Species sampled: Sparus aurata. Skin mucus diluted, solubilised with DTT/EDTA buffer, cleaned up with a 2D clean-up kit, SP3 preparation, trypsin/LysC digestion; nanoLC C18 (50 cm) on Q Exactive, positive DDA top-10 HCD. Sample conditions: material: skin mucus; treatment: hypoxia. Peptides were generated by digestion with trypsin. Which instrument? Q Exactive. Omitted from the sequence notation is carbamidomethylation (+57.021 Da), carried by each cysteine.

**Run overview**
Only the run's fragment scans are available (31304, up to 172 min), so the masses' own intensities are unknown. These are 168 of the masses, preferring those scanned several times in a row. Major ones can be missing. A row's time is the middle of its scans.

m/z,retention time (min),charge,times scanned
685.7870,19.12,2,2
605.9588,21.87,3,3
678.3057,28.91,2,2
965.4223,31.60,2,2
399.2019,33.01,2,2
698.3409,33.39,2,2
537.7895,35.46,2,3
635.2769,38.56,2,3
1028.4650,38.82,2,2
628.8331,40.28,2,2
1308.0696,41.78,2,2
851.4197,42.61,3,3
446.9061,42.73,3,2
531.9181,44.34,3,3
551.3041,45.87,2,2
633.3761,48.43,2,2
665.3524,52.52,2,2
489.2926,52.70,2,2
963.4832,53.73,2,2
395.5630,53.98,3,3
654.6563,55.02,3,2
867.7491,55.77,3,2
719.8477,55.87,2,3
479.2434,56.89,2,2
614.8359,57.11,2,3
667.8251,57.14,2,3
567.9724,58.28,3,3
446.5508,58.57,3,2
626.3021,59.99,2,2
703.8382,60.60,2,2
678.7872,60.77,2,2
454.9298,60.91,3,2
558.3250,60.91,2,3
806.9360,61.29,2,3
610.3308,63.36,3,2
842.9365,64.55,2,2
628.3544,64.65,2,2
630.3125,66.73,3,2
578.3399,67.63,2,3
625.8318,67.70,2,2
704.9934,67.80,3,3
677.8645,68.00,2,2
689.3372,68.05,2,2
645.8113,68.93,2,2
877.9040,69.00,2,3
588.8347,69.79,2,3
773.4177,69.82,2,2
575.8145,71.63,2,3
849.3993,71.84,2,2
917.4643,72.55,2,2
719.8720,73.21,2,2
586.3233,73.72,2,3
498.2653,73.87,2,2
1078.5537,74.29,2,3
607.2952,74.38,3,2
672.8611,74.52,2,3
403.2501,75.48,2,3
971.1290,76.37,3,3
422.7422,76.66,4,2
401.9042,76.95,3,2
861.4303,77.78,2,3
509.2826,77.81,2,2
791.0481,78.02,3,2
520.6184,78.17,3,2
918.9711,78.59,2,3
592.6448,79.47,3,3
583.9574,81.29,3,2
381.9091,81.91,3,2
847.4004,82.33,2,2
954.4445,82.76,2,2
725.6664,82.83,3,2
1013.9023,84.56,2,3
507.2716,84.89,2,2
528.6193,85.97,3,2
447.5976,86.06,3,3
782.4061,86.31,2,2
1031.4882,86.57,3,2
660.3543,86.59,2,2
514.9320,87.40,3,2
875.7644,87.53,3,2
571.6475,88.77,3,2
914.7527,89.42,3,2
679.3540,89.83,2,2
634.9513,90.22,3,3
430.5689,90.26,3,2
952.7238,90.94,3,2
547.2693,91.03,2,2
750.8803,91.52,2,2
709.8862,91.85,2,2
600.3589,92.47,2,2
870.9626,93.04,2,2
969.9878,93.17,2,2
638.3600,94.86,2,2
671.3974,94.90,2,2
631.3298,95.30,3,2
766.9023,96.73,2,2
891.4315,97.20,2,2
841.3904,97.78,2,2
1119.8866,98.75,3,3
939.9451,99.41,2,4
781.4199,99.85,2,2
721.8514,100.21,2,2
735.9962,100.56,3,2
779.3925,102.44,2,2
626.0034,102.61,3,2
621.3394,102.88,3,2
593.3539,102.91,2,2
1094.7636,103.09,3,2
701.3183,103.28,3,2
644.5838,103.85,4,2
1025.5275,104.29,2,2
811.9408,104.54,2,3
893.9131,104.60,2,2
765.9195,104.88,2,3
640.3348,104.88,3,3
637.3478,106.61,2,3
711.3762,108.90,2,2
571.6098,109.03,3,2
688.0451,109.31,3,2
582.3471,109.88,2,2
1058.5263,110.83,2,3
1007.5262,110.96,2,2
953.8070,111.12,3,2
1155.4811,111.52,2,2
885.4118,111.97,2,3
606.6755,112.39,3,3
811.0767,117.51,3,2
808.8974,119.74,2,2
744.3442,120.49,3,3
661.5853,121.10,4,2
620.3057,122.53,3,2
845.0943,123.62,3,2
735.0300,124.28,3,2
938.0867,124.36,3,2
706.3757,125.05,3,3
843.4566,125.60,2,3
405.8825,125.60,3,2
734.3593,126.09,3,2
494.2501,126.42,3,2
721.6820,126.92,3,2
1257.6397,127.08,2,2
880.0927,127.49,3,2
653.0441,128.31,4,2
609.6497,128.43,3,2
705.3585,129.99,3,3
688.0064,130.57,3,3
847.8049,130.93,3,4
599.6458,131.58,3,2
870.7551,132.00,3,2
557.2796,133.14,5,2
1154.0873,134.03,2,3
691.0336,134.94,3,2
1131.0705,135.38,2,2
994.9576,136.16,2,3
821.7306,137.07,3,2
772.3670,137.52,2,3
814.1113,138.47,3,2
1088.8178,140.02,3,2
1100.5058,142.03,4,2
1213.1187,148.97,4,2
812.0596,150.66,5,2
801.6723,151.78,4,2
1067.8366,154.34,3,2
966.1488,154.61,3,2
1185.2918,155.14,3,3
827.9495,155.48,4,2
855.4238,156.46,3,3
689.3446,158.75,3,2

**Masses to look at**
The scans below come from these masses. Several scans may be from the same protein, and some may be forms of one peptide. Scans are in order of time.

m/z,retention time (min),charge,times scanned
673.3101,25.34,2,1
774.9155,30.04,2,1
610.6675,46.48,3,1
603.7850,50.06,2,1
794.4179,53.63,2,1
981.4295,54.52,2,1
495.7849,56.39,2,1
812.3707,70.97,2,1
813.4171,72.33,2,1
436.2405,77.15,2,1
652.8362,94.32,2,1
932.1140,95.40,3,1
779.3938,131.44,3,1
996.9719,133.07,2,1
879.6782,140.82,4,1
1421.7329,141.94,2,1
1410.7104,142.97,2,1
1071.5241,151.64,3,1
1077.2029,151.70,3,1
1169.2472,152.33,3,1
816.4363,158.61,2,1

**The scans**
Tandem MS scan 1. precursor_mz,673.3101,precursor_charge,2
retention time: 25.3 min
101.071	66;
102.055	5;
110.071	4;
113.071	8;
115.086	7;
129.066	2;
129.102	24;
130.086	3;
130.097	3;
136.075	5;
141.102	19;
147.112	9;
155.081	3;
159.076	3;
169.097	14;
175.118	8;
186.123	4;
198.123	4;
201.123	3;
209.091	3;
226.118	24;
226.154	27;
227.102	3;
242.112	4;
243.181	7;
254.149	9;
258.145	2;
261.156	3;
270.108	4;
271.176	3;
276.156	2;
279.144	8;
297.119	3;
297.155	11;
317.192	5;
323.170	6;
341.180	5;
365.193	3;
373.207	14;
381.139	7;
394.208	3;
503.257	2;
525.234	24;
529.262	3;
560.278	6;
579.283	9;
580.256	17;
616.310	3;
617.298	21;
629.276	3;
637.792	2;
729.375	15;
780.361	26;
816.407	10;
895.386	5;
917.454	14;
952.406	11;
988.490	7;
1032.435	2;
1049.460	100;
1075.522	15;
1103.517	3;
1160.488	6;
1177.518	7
Assigned peaks:
* 1049.46 = y11
* 101.07 = immonium Q
* 780.36 = y8
* 525.23 = y11^2
* 226.12 = PQ internal
* 617.30 = y7
* 141.10 = a2
* 580.26 = y12-H2O^2
* 169.10 = b2
* 952.41 = y10
* 297.16 = b3
* 279.14 = b3-H2O
* 175.12 = y1
* 1177.52 = y12
* 323.17 = PQP internal
* 560.28 = y6
* 1160.49 = y12-NH3
* 136.08 = immonium Y
* 317.19 = y3
* 102.06 = immonium E
* 895.39 = y9
* 270.11 = PGD internal
* 198.12 = PQ-CO internal
* 155.08 = PG internal
* 394.21 = b4
* 629.28 = y13-NH3^2
* 637.79 = y13^2
* 1032.44 = y11-NH3
* 503.26 = y5
Assignment: APQPGDYGGGEAAR (confidence 99%)
Source protein: Striatin (strn, A0A671VNR4)

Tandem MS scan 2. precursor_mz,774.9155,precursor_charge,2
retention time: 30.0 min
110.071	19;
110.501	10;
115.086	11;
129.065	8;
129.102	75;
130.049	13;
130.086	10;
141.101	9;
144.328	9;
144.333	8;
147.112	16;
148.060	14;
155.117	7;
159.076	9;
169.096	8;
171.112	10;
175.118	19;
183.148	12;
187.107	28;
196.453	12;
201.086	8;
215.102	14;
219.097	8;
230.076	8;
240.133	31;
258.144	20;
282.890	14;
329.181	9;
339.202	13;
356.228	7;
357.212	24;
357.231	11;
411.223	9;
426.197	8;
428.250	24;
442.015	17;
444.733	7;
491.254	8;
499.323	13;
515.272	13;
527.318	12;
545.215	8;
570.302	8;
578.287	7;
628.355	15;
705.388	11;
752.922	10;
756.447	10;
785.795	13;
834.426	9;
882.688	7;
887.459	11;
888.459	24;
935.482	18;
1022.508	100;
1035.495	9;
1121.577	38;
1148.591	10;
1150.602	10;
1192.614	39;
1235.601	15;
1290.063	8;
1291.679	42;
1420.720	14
Assigned peaks: nothing assigned
Assignment: no peptide assigned

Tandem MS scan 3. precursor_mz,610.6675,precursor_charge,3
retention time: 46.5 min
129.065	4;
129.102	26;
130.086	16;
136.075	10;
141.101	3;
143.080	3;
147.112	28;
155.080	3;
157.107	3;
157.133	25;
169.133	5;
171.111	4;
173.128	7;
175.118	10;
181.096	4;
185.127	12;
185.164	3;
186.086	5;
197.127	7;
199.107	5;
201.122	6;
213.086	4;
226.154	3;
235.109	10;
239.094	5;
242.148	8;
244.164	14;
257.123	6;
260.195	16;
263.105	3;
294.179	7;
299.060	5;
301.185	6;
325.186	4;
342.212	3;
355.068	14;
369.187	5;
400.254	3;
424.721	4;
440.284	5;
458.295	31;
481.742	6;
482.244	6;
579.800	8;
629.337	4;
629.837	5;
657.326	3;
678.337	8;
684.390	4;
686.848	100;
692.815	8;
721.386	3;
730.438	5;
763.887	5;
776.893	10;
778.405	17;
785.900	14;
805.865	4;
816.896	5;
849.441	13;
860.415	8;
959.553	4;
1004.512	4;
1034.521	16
Assigned peaks:
* 686.85 = b12^2
* 458.30 = y4
* 147.11 = y1
* 129.10 = y1-H2O
* 130.09 = y1-NH3
* 260.20 = y2
* 785.90 = b14^2
* 776.89 = b14-H2O^2
* 678.34 = b12-NH3^2
* 579.80 = b10^2
* 197.13 = PV internal
* 482.24 = b8^2 13C
* 481.74 = b8^2
* 199.11 = PT internal
* 369.19 = b3
* 169.13 = PV-CO internal
* 629.84 = b11^2 13C
* 440.28 = y4-H2O
* 181.10 = PT-H2O internal
* 629.34 = b11^2
* 213.09 = PD internal
* 424.72 = b7^2
* 171.11 = PT-CO internal
Assignment: RPDRPPENPVVDPTIK (confidence 99%)
Source protein: Chromodomain helicase DNA binding protein 4a (CHD4, A0A671WNP1)

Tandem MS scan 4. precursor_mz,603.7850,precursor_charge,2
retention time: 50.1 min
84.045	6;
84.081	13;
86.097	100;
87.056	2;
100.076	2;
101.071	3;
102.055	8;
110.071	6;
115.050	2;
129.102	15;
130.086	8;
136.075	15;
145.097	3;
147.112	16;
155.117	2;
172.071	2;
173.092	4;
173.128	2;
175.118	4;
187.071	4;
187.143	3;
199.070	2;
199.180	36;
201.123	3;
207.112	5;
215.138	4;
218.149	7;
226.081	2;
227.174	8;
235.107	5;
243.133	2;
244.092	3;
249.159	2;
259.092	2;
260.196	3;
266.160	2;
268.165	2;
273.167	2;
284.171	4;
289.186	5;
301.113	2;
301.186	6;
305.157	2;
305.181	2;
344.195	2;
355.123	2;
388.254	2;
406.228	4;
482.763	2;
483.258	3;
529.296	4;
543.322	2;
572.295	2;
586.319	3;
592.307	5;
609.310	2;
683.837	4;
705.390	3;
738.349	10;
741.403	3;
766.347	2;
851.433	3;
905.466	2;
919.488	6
Assigned peaks:
* 86.10 = immonium L/I
* 147.11 = y1
* 129.10 = y1-H2O
* 84.08 = immonium K-NH3
* 130.09 = y1-NH3
* 102.06 = a1
* 218.15 = y2
* 84.05 = immonium E-H2O
* 592.31 = y5
* 215.14 = EI-CO internal
* 406.23 = y4
* 201.12 = y2-NH3
* 244.09 = b2
* 705.39 = y6
* 243.13 = EI internal
* 226.08 = b2-H2O
* 305.18 = y3
* 355.12 = b3-H2O
* 259.09 = EE internal
* 87.06 = immonium N
* 344.20 = y6-H2O^2
Assignment: ENEEIWTSAK (confidence 99%)
Source protein: Lectin-like (LOC115570441, A0A671XZN5)

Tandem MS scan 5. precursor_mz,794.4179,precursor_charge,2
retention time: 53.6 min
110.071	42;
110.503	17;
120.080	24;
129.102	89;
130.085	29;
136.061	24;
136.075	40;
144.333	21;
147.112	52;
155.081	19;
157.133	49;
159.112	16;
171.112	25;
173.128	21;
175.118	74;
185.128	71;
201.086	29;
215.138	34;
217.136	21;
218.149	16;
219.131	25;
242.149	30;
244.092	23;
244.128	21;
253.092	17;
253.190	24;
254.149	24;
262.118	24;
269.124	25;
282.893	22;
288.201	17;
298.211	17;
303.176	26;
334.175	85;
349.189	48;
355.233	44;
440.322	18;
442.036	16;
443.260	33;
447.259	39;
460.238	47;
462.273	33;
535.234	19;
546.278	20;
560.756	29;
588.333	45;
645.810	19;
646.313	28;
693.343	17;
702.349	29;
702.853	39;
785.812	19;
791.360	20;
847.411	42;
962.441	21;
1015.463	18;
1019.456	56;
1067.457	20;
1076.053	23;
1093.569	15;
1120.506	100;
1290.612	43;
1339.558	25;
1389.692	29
Assigned peaks:
* 1120.51 = y11
* 129.10 = y1-H2O
* 185.13 = b2
* 1019.46 = y10
* 147.11 = y1
* 157.13 = a2
* 460.24 = y4
* 588.33 = y5
* 355.23 = b4
* 1290.61 = y13
* 847.41 = y8
* 702.85 = y14^2 13C
* 130.09 = y1-NH3
* 702.35 = y14^2
* 560.76 = y11^2
* 646.31 = y13^2 13C
* 962.44 = y9
* 645.81 = y13^2
* 693.34 = y14-H2O^2
* 298.21 = b3
Assignment: ALLGLTGDSGDKPSEK (confidence 99%)
Source protein: Striatin (strn, A0A671VNR4)

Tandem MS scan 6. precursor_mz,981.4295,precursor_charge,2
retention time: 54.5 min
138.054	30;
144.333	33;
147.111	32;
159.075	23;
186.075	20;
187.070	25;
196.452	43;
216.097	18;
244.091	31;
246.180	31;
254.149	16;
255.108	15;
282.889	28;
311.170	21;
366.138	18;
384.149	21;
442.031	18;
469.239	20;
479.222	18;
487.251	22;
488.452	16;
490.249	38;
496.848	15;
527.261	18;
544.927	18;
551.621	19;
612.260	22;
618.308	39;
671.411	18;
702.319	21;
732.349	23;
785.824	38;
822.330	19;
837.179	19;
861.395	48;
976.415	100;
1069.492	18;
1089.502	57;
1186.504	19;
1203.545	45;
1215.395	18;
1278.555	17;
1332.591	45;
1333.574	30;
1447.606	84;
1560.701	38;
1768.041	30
Assigned peaks:
* 976.42 = y8
* 1447.61 = y12
* 1089.50 = y9
* 861.40 = y7
* 1332.59 = y11
* 1203.55 = y10
* 618.31 = y5
* 1560.70 = y13
* 490.25 = y4
* 147.11 = y1
* 244.09 = b3
* 246.18 = y2
* 187.07 = b2
* 159.08 = a2
* 732.35 = y6
* 612.26 = b7-H2O
* 384.15 = b5-H2O
* 1186.50 = y10-NH3
* 216.10 = a3
Assignment: GEGGTLDENLDENQDEVK (confidence 99%)
Source protein: Zinc finger, FYVE domain containing 19 (ZFYVE19, A0A671XJH6)

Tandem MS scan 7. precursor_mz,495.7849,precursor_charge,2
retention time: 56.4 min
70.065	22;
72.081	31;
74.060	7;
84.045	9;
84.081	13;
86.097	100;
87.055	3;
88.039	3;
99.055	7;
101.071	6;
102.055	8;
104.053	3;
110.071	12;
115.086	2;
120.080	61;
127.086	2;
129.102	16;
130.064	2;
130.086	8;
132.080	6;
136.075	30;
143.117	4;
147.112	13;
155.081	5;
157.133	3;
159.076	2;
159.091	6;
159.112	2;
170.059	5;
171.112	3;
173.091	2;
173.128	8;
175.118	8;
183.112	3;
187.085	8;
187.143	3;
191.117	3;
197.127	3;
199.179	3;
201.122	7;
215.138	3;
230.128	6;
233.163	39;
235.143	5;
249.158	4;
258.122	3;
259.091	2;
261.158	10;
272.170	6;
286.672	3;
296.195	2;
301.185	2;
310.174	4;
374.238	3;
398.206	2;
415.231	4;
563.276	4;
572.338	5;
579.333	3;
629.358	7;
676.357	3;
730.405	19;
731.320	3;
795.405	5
Assigned peaks:
* 86.10 = immonium L/I
* 120.08 = immonium F
* 233.16 = a2
* 70.07 = immonium P
* 730.41 = y7
* 129.10 = y1-H2O
* 147.11 = y1
* 84.08 = immonium K-NH3
* 261.16 = b2
* 130.09 = y1-NH3
* 629.36 = y6
* 74.06 = immonium T
* 572.34 = y5
* 155.08 = GP internal
* 215.14 = LT internal
* 187.14 = LT-CO internal
* 87.06 = immonium N
* 286.67 = y5^2
* 374.24 = y3
* 197.13 = LT-H2O internal
* 159.08 = TG internal
* 127.09 = GP-CO internal
Assignment: FLTGPTNLK (confidence 98%)
Source protein: CCZ1 homolog, vacuolar protein trafficking and biogenesis associated (CCZ1B, A0A671W4H1)

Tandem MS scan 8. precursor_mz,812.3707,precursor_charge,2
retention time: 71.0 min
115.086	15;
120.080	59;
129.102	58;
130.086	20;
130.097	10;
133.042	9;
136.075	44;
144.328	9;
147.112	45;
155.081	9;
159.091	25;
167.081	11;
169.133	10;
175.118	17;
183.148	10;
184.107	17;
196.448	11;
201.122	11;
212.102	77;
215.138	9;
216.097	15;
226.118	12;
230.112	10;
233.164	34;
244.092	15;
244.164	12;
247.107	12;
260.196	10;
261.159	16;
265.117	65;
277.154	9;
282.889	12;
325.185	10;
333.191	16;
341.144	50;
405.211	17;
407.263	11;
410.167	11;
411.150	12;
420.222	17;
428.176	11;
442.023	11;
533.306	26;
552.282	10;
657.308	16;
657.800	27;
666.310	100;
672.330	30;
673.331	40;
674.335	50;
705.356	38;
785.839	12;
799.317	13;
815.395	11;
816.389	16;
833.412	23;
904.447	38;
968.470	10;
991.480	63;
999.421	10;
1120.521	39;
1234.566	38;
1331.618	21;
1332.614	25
Assigned peaks:
* 666.31 = y12^2
* 212.10 = PN internal
* 265.12 = a2
* 991.48 = y9
* 129.10 = y1-H2O
* 341.14 = PNE internal
* 147.11 = y1
* 136.08 = immonium Y
* 1120.52 = y10
* 705.36 = y6
* 1234.57 = y11
* 904.45 = y8
* 657.80 = y12-NH3^2
* 533.31 = y4
* 1332.61 = y12 13C
* 159.09 = immonium W
* 833.41 = y7
* 1331.62 = y12
* 130.09 = y1-NH3
* 420.22 = y3
* 184.11 = PN-CO internal
* 816.39 = y7-NH3
* 657.31 = y12-H2O^2
* 333.19 = y2
* 244.09 = NE internal
* 216.10 = NE-CO internal
* 201.12 = LS internal
* 428.18 = PNES internal
* 815.40 = y7-H2O
Assignment: EYPNESAQGDLSWK (confidence 99%)
Source protein: Probable cytosolic iron-sulfur protein assembly protein CIAO1 (CIAO1, A0A671XZ00)

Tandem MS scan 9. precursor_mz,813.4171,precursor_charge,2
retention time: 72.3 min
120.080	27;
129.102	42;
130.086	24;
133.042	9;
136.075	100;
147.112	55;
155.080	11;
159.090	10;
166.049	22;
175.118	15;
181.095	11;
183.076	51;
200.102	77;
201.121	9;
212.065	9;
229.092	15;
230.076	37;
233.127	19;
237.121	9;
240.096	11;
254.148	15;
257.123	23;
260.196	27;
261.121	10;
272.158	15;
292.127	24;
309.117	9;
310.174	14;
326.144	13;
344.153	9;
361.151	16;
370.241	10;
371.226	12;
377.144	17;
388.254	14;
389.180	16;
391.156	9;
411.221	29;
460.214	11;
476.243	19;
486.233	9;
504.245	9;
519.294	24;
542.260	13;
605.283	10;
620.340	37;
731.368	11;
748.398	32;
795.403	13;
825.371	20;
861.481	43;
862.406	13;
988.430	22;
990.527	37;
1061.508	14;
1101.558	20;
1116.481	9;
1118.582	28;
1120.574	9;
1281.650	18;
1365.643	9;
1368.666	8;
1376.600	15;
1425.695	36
Assigned peaks: nothing assigned
Assignment: unidentified

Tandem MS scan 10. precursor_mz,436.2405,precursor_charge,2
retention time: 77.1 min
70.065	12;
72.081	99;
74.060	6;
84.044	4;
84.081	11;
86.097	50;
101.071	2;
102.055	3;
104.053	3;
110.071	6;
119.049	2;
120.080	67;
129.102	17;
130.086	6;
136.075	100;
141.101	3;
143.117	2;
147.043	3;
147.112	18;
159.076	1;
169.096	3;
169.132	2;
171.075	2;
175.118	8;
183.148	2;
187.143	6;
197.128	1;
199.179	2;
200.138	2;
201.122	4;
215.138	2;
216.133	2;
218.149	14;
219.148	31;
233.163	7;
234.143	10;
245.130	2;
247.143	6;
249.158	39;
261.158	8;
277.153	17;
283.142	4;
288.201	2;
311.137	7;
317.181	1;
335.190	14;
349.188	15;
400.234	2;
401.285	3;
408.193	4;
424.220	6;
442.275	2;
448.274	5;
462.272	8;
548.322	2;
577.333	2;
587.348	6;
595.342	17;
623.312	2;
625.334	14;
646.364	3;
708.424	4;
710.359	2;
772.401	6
Assigned peaks:
* 136.08 = immonium Y
* 72.08 = immonium V
* 120.08 = immonium F
* 86.10 = immonium L/I
* 249.16 = YL-CO internal
* 219.15 = a2
* 147.11 = y1
* 129.10 = y1-H2O
* 277.15 = YL internal
* 349.19 = y3
* 218.15 = y2
* 625.33 = y5
* 84.08 = immonium K-NH3
* 462.27 = y4
* 311.14 = FY internal
* 247.14 = b2
* 130.09 = y1-NH3
* 772.40 = y6
* 424.22 = FYL internal
* 283.14 = FY-CO internal
* 408.19 = YLM internal
* 201.12 = y2-NH3
* 104.05 = immonium M
* 200.14 = y2-H2O
* 245.13 = LM internal
Assignment: VFYLMAK (confidence 99%)
Source protein: Uncharacterized LOC115580777 (LOC115580779, A0A671W0E8)

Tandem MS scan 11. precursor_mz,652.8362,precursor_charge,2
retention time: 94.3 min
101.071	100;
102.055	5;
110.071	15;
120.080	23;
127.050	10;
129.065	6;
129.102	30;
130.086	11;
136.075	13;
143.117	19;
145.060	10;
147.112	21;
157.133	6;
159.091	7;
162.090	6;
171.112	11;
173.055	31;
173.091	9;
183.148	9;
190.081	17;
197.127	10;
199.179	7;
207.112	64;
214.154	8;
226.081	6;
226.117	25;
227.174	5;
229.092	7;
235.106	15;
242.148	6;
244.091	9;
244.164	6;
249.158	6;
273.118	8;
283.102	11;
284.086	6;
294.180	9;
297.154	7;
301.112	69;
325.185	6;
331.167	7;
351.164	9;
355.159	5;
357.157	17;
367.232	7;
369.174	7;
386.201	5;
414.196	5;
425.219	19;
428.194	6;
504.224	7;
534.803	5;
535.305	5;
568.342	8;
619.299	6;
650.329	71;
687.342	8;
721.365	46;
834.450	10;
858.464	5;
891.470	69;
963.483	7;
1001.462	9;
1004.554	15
Assigned peaks:
* 101.07 = immonium Q
* 650.33 = y5
* 301.11 = b3
* 891.47 = y8
* 721.37 = y6
* 173.06 = b2
* 129.10 = y1-H2O
* 226.12 = PQ internal
* 120.08 = immonium F
* 147.11 = y1
* 143.12 = IG-CO internal
* 425.22 = y3
* 357.16 = PQM internal
* 1004.55 = y9
* 171.11 = IG internal
* 130.09 = y1-NH3
* 283.10 = b3-H2O
* 834.45 = y7
* 145.06 = a2
* 294.18 = y2
* 244.09 = DQ internal
* 273.12 = a3
* 214.15 = QI-CO internal
* 504.22 = PQMF internal
* 297.15 = APQ internal
* 284.09 = b3-NH3
* 428.19 = APQM internal
* 242.15 = QI internal
* 414.20 = b4
* 386.20 = a4
Assignment: GDQIGIAPQMFK (confidence 99%)
Source protein: Ubiquitin carboxyl-terminal hydrolase (USP5, A0A671YFJ7)

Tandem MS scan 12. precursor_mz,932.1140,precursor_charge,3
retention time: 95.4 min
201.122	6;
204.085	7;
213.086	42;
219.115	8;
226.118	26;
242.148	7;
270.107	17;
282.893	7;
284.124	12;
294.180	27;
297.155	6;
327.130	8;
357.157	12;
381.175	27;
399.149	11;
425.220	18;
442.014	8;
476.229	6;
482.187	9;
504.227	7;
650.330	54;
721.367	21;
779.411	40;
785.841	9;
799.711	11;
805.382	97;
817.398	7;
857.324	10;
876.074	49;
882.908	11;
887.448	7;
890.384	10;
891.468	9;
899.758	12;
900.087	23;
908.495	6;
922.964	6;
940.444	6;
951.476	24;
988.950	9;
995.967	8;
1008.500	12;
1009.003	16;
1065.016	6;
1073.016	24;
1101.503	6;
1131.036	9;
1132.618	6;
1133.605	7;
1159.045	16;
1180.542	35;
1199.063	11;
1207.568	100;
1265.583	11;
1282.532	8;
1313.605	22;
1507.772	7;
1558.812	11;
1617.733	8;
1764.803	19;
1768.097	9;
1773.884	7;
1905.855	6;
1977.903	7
Against scan 11, the neutral mass is about 1489.66 Da heavier. The peaks in common include scan 11's y2, y3, y5, y6 and y8.
Assigned peaks:
* 1207.57 = y23^2
* 650.33 = y5
* 876.07 = y25^3
* 213.09 = PD internal
* 779.41 = y14^2
* 294.18 = y2
* 381.18 = b4
* 226.12 = PQ internal
* 951.48 = y18^2
* 900.09 = y26^3 13C
* 1313.61 = y25^2
* 721.37 = y6
* 425.22 = y3
* 270.11 = DPG internal
* 1009.00 = y19^2 13C
* 1159.05 = y22^2
* 899.76 = y26^3
* 284.12 = APD internal
* 1008.50 = y19^2
* 357.16 = PQM internal
* 399.15 = PGDE internal
* 1199.06 = y23-NH3^2
* 891.47 = y8
* 482.19 = PDPGD internal
* 504.23 = PQMF internal
* 242.15 = QI internal
* 887.45 = y16^2
* 1773.88 = y16
* 297.16 = APQ internal
* 1132.62 = y10
* 922.96 = y17^2
Assignment: PAPDPGDENGASEPRGDQIGIAPQMFK (confidence 99%)
Source protein: Ubiquitin carboxyl-terminal hydrolase (USP5, A0A671YFJ7)

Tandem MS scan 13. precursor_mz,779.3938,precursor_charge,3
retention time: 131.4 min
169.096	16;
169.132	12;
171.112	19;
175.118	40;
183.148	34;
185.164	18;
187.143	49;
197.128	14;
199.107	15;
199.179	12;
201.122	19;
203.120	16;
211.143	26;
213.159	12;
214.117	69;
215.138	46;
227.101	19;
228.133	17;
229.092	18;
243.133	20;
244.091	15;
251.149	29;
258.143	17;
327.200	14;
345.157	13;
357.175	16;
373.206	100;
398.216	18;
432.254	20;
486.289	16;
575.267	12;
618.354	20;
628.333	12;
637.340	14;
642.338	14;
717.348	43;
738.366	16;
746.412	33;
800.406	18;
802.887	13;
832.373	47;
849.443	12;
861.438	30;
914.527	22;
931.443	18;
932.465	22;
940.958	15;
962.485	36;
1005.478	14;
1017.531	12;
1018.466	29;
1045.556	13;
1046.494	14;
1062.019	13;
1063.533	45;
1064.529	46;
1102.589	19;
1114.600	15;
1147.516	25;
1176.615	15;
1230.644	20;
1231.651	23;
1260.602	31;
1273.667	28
Assigned peaks:
* 214.12 = b2
* 832.37 = y7
* 717.35 = y6
* 175.12 = y1
* 1260.60 = y11
* 861.44 = b7
* 1018.47 = y9
* 1147.52 = y10
* 931.44 = y8
* 357.18 = NLE internal
* 738.37 = y13^2
* 940.96 = y16^2
* 327.20 = b3
* 1005.48 = y17^2
* 1062.02 = y18^2
* 802.89 = y14^2
Assignment: VNLEYLESKLESVDGEEVQR (confidence 99%)
Source protein: Armadillo like helical domain containing 3 (ARMH3, A0A671TNX2)

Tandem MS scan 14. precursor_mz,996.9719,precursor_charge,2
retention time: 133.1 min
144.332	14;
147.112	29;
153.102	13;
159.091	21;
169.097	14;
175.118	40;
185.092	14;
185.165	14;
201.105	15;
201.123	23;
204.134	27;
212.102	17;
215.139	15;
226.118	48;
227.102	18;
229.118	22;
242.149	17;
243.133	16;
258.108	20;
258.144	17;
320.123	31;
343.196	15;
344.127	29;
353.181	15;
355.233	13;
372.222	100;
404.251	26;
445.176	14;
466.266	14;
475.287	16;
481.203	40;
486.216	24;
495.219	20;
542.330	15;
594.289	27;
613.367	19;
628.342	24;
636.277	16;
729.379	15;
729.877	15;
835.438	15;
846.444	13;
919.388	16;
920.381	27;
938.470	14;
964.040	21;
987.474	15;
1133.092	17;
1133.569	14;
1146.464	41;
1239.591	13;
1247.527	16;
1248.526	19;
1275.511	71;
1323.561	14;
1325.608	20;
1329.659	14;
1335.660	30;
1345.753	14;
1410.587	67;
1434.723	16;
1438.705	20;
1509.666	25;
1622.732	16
Assigned peaks:
* 1410.59 = y12
* 175.12 = y1
* 1509.67 = y13
* 159.09 = immonium W
* 258.11 = b3
* 1622.73 = y14
* 353.18 = b4-H2O
* 1323.56 = y11
* 466.27 = b5-H2O
* 846.44 = y7
Assignment: EAGLLVSCSDDGDISIWR (confidence 90%)
Source protein: Probable cytosolic iron-sulfur protein assembly protein CIAO1 (CIAO1, A0A671XZ00)

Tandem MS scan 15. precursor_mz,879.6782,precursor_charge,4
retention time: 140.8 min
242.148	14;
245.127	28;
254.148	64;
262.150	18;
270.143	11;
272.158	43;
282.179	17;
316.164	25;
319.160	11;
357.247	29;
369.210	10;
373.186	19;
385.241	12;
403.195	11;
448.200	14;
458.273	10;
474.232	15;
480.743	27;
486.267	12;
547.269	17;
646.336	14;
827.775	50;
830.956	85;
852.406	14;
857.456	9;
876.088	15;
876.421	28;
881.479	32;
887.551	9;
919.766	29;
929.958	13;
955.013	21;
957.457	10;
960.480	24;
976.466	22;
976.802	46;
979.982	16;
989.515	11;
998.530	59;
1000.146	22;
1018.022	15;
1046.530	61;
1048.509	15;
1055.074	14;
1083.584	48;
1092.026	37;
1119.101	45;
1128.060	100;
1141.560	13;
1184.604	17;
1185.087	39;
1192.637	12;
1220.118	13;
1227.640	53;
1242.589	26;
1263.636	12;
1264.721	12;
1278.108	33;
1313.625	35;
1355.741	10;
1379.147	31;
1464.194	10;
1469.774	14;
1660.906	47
Assigned peaks:
* 1128.06 = b22^2
* 976.80 = y26^3 13C
* 1185.09 = y20^2
* 1092.03 = y18^2
* 1313.63 = y23^2
* 1278.11 = y22^2
* 1379.15 = y24^2
* 919.77 = y24^3
* 876.42 = y23^3 13C
* 480.74 = y8^2
* 1242.59 = y21^2
* 960.48 = y8
* 976.47 = y26^3
* 1000.15 = y27^3
* 373.19 = MAGI internal
* 262.15 = y2
* 282.18 = b3-H2O
* 979.98 = y16^2
* 876.09 = y23^3
* 1048.51 = y17^2
* 242.15 = AGI internal
* 852.41 = y22^3
* 1141.56 = y19^2
* 403.20 = LSMA internal
* 957.46 = y25^3
* 369.21 = b4-H2O
* 1464.19 = y26^2
Assignment: VSLSMAGIMAADSVSHTLQVQQWDGEVRQESR (confidence 90%)
Source protein: Ubiquitin carboxyl-terminal hydrolase (USP5, A0A671YFJ7)

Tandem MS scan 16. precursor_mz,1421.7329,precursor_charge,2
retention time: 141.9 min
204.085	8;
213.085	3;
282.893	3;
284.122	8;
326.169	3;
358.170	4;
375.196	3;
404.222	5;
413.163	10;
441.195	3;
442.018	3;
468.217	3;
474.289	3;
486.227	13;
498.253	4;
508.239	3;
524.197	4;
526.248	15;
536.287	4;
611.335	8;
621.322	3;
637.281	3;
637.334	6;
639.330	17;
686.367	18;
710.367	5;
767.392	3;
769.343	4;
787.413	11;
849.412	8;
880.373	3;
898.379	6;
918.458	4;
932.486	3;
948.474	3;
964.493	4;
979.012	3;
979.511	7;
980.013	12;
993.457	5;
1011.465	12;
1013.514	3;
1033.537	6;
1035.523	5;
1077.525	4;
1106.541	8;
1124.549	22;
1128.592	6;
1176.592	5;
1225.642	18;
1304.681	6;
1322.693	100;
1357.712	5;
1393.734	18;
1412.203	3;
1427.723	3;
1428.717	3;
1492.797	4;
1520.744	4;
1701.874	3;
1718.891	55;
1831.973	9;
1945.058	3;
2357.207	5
Assigned peaks:
* 1322.69 = y12
* 1718.89 = y16
* 1124.55 = b11
* 686.37 = y6
* 1393.73 = y13
* 1225.64 = y11
* 639.33 = PGEELL internal
* 526.25 = PGEEL internal
* 486.23 = b5
* 1011.47 = b10
* 787.41 = y7
* 413.16 = PGEE internal
* 1831.97 = y17
* 1106.54 = b11-H2O
* 284.12 = PGE internal
* 1128.59 = y10
* 1304.68 = y12-H2O
* 637.33 = PPPLMT internal
* 898.38 = b9
* 2357.21 = y22
* 993.46 = b10-H2O
* 918.46 = y8
* 536.29 = PPPLM internal
* 1520.74 = b15
* 1492.80 = y14
* 769.34 = b8
* 358.17 = b4
* 1701.87 = y16-NH3
* 474.29 = y4
* 441.20 = PDVE internal
* 880.37 = b9-H2O
* 468.22 = b5-H2O
* 213.09 = PD internal
* 326.17 = PEV internal
* 1945.06 = y18
Assignment: ATGQQPGEELLPEVAPPPLMTPDVEVK (confidence 99%)
Source protein: Ubiquitin carboxyl-terminal hydrolase (USP5, A0A671YFJ7)

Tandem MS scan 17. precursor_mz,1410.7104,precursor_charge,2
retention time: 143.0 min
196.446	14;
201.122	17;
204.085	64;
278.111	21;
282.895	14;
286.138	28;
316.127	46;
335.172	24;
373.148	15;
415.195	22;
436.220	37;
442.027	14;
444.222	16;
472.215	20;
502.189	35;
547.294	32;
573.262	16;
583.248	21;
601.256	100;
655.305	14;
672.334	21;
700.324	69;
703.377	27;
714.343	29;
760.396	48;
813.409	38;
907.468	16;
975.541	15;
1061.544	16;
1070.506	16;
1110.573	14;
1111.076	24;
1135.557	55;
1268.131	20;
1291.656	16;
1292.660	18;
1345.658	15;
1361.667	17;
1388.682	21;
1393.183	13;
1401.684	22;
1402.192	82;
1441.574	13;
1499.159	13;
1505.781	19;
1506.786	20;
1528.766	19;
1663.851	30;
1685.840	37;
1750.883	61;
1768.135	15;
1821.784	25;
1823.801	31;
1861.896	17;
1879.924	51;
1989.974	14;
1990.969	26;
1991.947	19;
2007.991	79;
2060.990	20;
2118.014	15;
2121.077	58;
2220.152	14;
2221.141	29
Assigned peaks:
* 601.26 = b5
* 1402.19 = parent-NH3^2
* 2007.99 = y19
* 700.32 = b6
* 1750.88 = y17
* 2121.08 = y20
* 1135.56 = y11
* 1879.92 = y18
* 760.40 = y8
* 316.13 = EW internal
* 813.41 = b7
* 436.22 = y4
* 1685.84 = b15
* 502.19 = GEWE internal
* 1663.85 = y16
* 2221.14 = y21 13C
* 286.14 = b3
* 703.38 = y7
* 1990.97 = y19-NH3
* 1111.08 = y21^2 13C
* 335.17 = y3
* 415.20 = WEV internal
* 1401.68 = parent-H2O^2
* 672.33 = a6
* 583.25 = b5-H2O
* 1506.79 = y14 13C
* 472.22 = b4
* 1268.13 = y23^2
* 2060.99 = b18
* 1505.78 = y14
* 1292.66 = y12 13C
* 573.26 = a5
* 1070.51 = b9
* 1291.66 = y12
* 907.47 = y9
* 444.22 = a4
* 373.15 = GEW internal
* 2118.01 = b19
* 2220.15 = y21
* 1110.57 = y21^2
* 1989.97 = y19-H2O
Assignment: VGEWEVIQESGTTLRPMFGPGLTGMK (confidence 99%)
Source protein: Ubiquitin carboxyl-terminal hydrolase (USP5, A0A671YFJ7)

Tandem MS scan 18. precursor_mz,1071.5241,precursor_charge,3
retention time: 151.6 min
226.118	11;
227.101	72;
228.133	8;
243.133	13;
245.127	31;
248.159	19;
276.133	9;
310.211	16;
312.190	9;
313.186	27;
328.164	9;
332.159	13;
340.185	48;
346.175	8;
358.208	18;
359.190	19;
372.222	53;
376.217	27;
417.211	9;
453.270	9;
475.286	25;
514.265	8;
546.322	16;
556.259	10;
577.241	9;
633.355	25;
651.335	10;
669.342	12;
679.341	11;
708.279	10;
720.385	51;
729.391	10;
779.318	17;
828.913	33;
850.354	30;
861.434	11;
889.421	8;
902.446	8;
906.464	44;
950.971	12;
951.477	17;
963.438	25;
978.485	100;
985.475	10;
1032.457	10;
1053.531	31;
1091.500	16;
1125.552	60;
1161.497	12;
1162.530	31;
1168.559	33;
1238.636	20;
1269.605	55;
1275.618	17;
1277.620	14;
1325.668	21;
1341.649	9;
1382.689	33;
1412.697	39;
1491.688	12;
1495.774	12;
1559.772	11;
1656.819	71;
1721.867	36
Assigned peaks:
* 1269.61 = y11
* 720.39 = y7
* 340.19 = PEI internal
* 906.46 = y8
* 1721.87 = y15
* 1168.56 = y10
* 1382.69 = y12
* 1162.53 = b11
* 1053.53 = y9
* 376.22 = y3
* 313.19 = b3
* 633.36 = y6
* 475.29 = y4
* 248.16 = y2
* 359.19 = y3-NH3
* 358.21 = y3-H2O
* 1275.62 = b12
* 1091.50 = b10
* 546.32 = y5
* 669.34 = PEILTD internal
* 1491.69 = b14
* 1495.77 = y13
* 861.43 = y15^2
* 729.39 = b7
* 708.28 = PFTACM internal
* 577.24 = PFTAC internal
* 328.16 = PFT-H2O internal
* 417.21 = PFTA internal
* 453.27 = PEIL internal
* 889.42 = b8
* 346.18 = PFT internal
Assignment: AQIPFTACMAALSEPEILTDFWSSAVQTK (confidence 99%)
Source protein: Ubiquitin carboxyl-terminal hydrolase (USP5, A0A671YFJ7)

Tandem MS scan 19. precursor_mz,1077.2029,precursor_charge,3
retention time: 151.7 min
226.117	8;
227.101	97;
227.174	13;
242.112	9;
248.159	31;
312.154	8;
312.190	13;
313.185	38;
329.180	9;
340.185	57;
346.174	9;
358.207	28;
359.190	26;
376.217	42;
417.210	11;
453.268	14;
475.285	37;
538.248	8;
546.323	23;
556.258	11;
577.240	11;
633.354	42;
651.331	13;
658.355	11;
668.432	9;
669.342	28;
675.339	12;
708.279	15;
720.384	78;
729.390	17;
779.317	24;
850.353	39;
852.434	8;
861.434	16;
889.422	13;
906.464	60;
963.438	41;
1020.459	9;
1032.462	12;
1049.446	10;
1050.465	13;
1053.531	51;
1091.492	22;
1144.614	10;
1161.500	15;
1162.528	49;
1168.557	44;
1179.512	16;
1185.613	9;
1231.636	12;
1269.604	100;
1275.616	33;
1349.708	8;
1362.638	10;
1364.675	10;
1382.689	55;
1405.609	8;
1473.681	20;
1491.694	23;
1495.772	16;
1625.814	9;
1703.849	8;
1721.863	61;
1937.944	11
Assigned peaks:
* 1269.60 = y11
* 227.10 = EP internal
* 720.38 = y7
* 1721.86 = y15
* 906.46 = y8
* 340.19 = PEI internal
* 1382.69 = y12
* 1053.53 = y9
* 1168.56 = y10
* 376.22 = y3
* 633.35 = y6
* 313.19 = b3
* 475.29 = y4
* 248.16 = y2
* 669.34 = PEILTD internal
* 358.21 = y3-H2O
* 359.19 = y3-NH3
* 546.32 = y5
* 729.39 = b7
* 1495.77 = y13
* 861.43 = y15^2
* 1161.50 = b11-NH3
* 453.27 = PEIL internal
* 889.42 = b8
* 227.17 = IL internal
* 417.21 = PFTA internal
* 577.24 = PFTAC internal
* 1937.94 = y17
* 658.36 = b6
* 1364.68 = y12-H2O
* 346.17 = PFT internal
* 329.18 = VQT internal
* 852.43 = y15-H2O^2
* 1703.85 = y15-H2O
Assignment: AQIPFTACM[+15.9949]AALSEPEILTDFWSSAVQTK picked at isotope +1 (confidence 60%); alternatively AQIPFTACMAALSEP[+15.9949]EILTDFWSSAVQTK picked at isotope +1 (confidence 30%)
The site of the modification is ambiguous.
Source protein: Ubiquitin carboxyl-terminal hydrolase (USP5, A0A671YFJ7)

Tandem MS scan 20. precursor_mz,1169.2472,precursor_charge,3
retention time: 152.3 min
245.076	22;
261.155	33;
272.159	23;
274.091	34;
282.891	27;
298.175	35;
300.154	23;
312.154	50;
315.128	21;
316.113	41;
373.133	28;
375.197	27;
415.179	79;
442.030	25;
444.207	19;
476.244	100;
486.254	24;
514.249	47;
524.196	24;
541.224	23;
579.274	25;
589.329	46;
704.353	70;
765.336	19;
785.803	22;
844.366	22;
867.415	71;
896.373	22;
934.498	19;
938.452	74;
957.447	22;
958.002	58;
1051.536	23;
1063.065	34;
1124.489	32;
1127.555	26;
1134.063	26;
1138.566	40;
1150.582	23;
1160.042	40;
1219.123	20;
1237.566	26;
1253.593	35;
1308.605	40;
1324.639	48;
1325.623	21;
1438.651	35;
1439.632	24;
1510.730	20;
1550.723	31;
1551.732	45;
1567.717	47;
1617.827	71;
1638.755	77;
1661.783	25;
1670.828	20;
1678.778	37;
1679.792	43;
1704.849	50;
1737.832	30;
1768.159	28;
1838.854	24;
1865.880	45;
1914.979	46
Assigned peaks:
* 476.24 = y4
* 415.18 = b4
* 1638.76 = y15
* 938.45 = y8
* 867.42 = y7
* 704.35 = y6
* 1324.64 = y12
* 1567.72 = y14
* 514.25 = b5
* 589.33 = y5
* 316.11 = DEA internal
* 1138.57 = y10
* 1253.59 = y11
* 261.16 = y2
* 1737.83 = y16
* 375.20 = y3
* 1127.56 = b11
* 1838.85 = y17
* 486.25 = a5
* 1051.54 = y9
* 272.16 = GLT internal
* 300.15 = EAV internal
* 957.45 = b9
* 245.08 = DE internal
* 844.37 = b8
* 315.13 = ANE internal
* 444.21 = SNEL internal
Assignment: VDEAVSNELGLGELAGLTVANEADSLAYDITNNK (confidence 99%)
Source protein: Striatin (strn, A0A671VNR4)

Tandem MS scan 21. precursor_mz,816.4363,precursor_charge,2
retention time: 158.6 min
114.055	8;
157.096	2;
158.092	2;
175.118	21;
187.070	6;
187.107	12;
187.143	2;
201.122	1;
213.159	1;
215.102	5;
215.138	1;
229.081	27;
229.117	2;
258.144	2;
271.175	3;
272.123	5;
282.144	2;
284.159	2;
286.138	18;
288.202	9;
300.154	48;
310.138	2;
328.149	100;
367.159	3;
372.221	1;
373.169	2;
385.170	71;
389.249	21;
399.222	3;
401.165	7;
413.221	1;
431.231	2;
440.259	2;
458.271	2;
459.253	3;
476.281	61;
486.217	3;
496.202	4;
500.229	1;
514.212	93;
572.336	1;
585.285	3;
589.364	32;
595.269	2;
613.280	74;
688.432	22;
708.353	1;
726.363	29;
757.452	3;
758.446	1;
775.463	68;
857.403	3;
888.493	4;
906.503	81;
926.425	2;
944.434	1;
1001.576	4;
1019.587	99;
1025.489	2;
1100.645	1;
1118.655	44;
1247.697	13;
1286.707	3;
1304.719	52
Assigned peaks:
* 328.15 = b3
* 1019.59 = y9
* 514.21 = b5
* 906.50 = y8
* 613.28 = b6
* 385.17 = b4
* 775.46 = y7
* 476.28 = y4
* 1304.72 = y12
* 300.15 = a3
* 1118.66 = y10
* 589.36 = y5
* 726.36 = b7
* 229.08 = b2
* 688.43 = y6
* 175.12 = y1
* 389.25 = y3
* 286.14 = VGE internal
* 1247.70 = y11
* 187.11 = SV internal
* 288.20 = y2
* 114.06 = b1
* 401.17 = DVGE internal
* 187.07 = GE internal
* 215.10 = DV internal
* 272.12 = DVG internal
* 888.49 = y8-H2O
* 1001.58 = y9-H2O
* 496.20 = b5-H2O
* 857.40 = b8
* 367.16 = b4-H2O
* 585.29 = a6
* 1286.71 = y12-H2O
* 459.25 = y4-NH3
* 399.22 = GEVL internal
* 271.18 = y2-NH3
* 486.22 = a5
* 757.45 = y7-H2O
* 595.27 = b6-H2O
* 926.43 = b9-H2O
* 157.10 = VG internal
* 158.09 = y1-NH3
* 458.27 = y4-H2O
* 431.23 = VLMS internal
* 187.14 = TI-CO internal
* 229.12 = EV internal
* 310.14 = b3-H2O
* 1025.49 = b10-H2O
* 372.22 = y3-NH3
* 1100.65 = y10-H2O
* 213.16 = VL internal
* 708.35 = b7-H2O
* 201.12 = LS internal
* 215.14 = TI internal
* 572.34 = y5-NH3
* 944.43 = b9
Assignment: [+42.0106]-ADVGEVLMSVLSTIR (confidence 99%)
Source protein: Ubiquitin carboxyl-terminal hydrolase (USP5, A0A671YFJ7)

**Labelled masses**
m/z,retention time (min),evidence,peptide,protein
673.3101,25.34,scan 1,APQPGDYGGGEAAR,strn
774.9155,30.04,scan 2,unassigned,-
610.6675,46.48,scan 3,RPDRPPENPVVDPTIK,CHD4
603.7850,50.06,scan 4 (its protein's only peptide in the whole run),ENEEIWTSAK,Lectin-like (A0A671XZN5) (rests on one peptide)
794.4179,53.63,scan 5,ALLGLTGDSGDKPSEK,strn
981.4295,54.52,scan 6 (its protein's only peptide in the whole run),GEGGTLDENLDENQDEVK,ZFYVE19 (rests on one peptide)
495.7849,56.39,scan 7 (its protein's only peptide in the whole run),FLTGPTNLK,CCZ1B (rests on one peptide)
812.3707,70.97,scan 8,EYPNESAQGDLSWK,CIAO1
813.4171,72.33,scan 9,unassigned,-
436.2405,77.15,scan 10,VFYLMAK,Uncharacterized LOC115580777 (A0A671W0E8)
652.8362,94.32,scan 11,GDQIGIAPQMFK,USP5
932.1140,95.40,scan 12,PAPDPGDENGASEPRGDQIGIAPQMFK,USP5
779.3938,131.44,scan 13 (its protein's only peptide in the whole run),VNLEYLESKLESVDGEEVQR,ARMH3 (rests on one peptide)
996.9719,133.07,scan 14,EAGLLVSCSDDGDISIWR,CIAO1
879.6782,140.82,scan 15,VSLSMAGIMAADSVSHTLQVQQWDGEVRQESR,USP5
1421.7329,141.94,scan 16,ATGQQPGEELLPEVAPPPLMTPDVEVK,USP5
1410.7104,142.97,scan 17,VGEWEVIQESGTTLRPMFGPGLTGMK,USP5
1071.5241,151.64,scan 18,AQIPFTACMAALSEPEILTDFWSSAVQTK,USP5
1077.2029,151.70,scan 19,AQIPFTACM[+15.9949]AALSEPEILTDFWSSAVQTK picked at isotope +1 (site uncertain),USP5
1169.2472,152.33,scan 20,VDEAVSNELGLGELAGLTVANEADSLAYDITNNK,strn
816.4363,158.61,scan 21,[+42.0106]-ADVGEVLMSVLSTIR,USP5

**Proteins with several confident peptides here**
- Scans 1, 5 and 20: 3 peptides of Striatin (strn, A0A671VNR4). These scans cover residues 26-39, 182-197 and 422-455 of its 789 residues.
- Scans 8 and 14: 2 peptides of Probable cytosolic iron-sulfur protein assembly protein CIAO1 (CIAO1, A0A671XZ00). These scans cover residues 223-236 and 309-326 of its 331 residues.
- Scans 11, 12, 15, 16, 17, 18, 19 and 21: 7 peptides of Ubiquitin carboxyl-terminal hydrolase (USP5, A0A671YFJ7). These scans cover residues 2-16, 144-175, 301-326, 389-415, 518-546 and 597-623 of its 847 residues.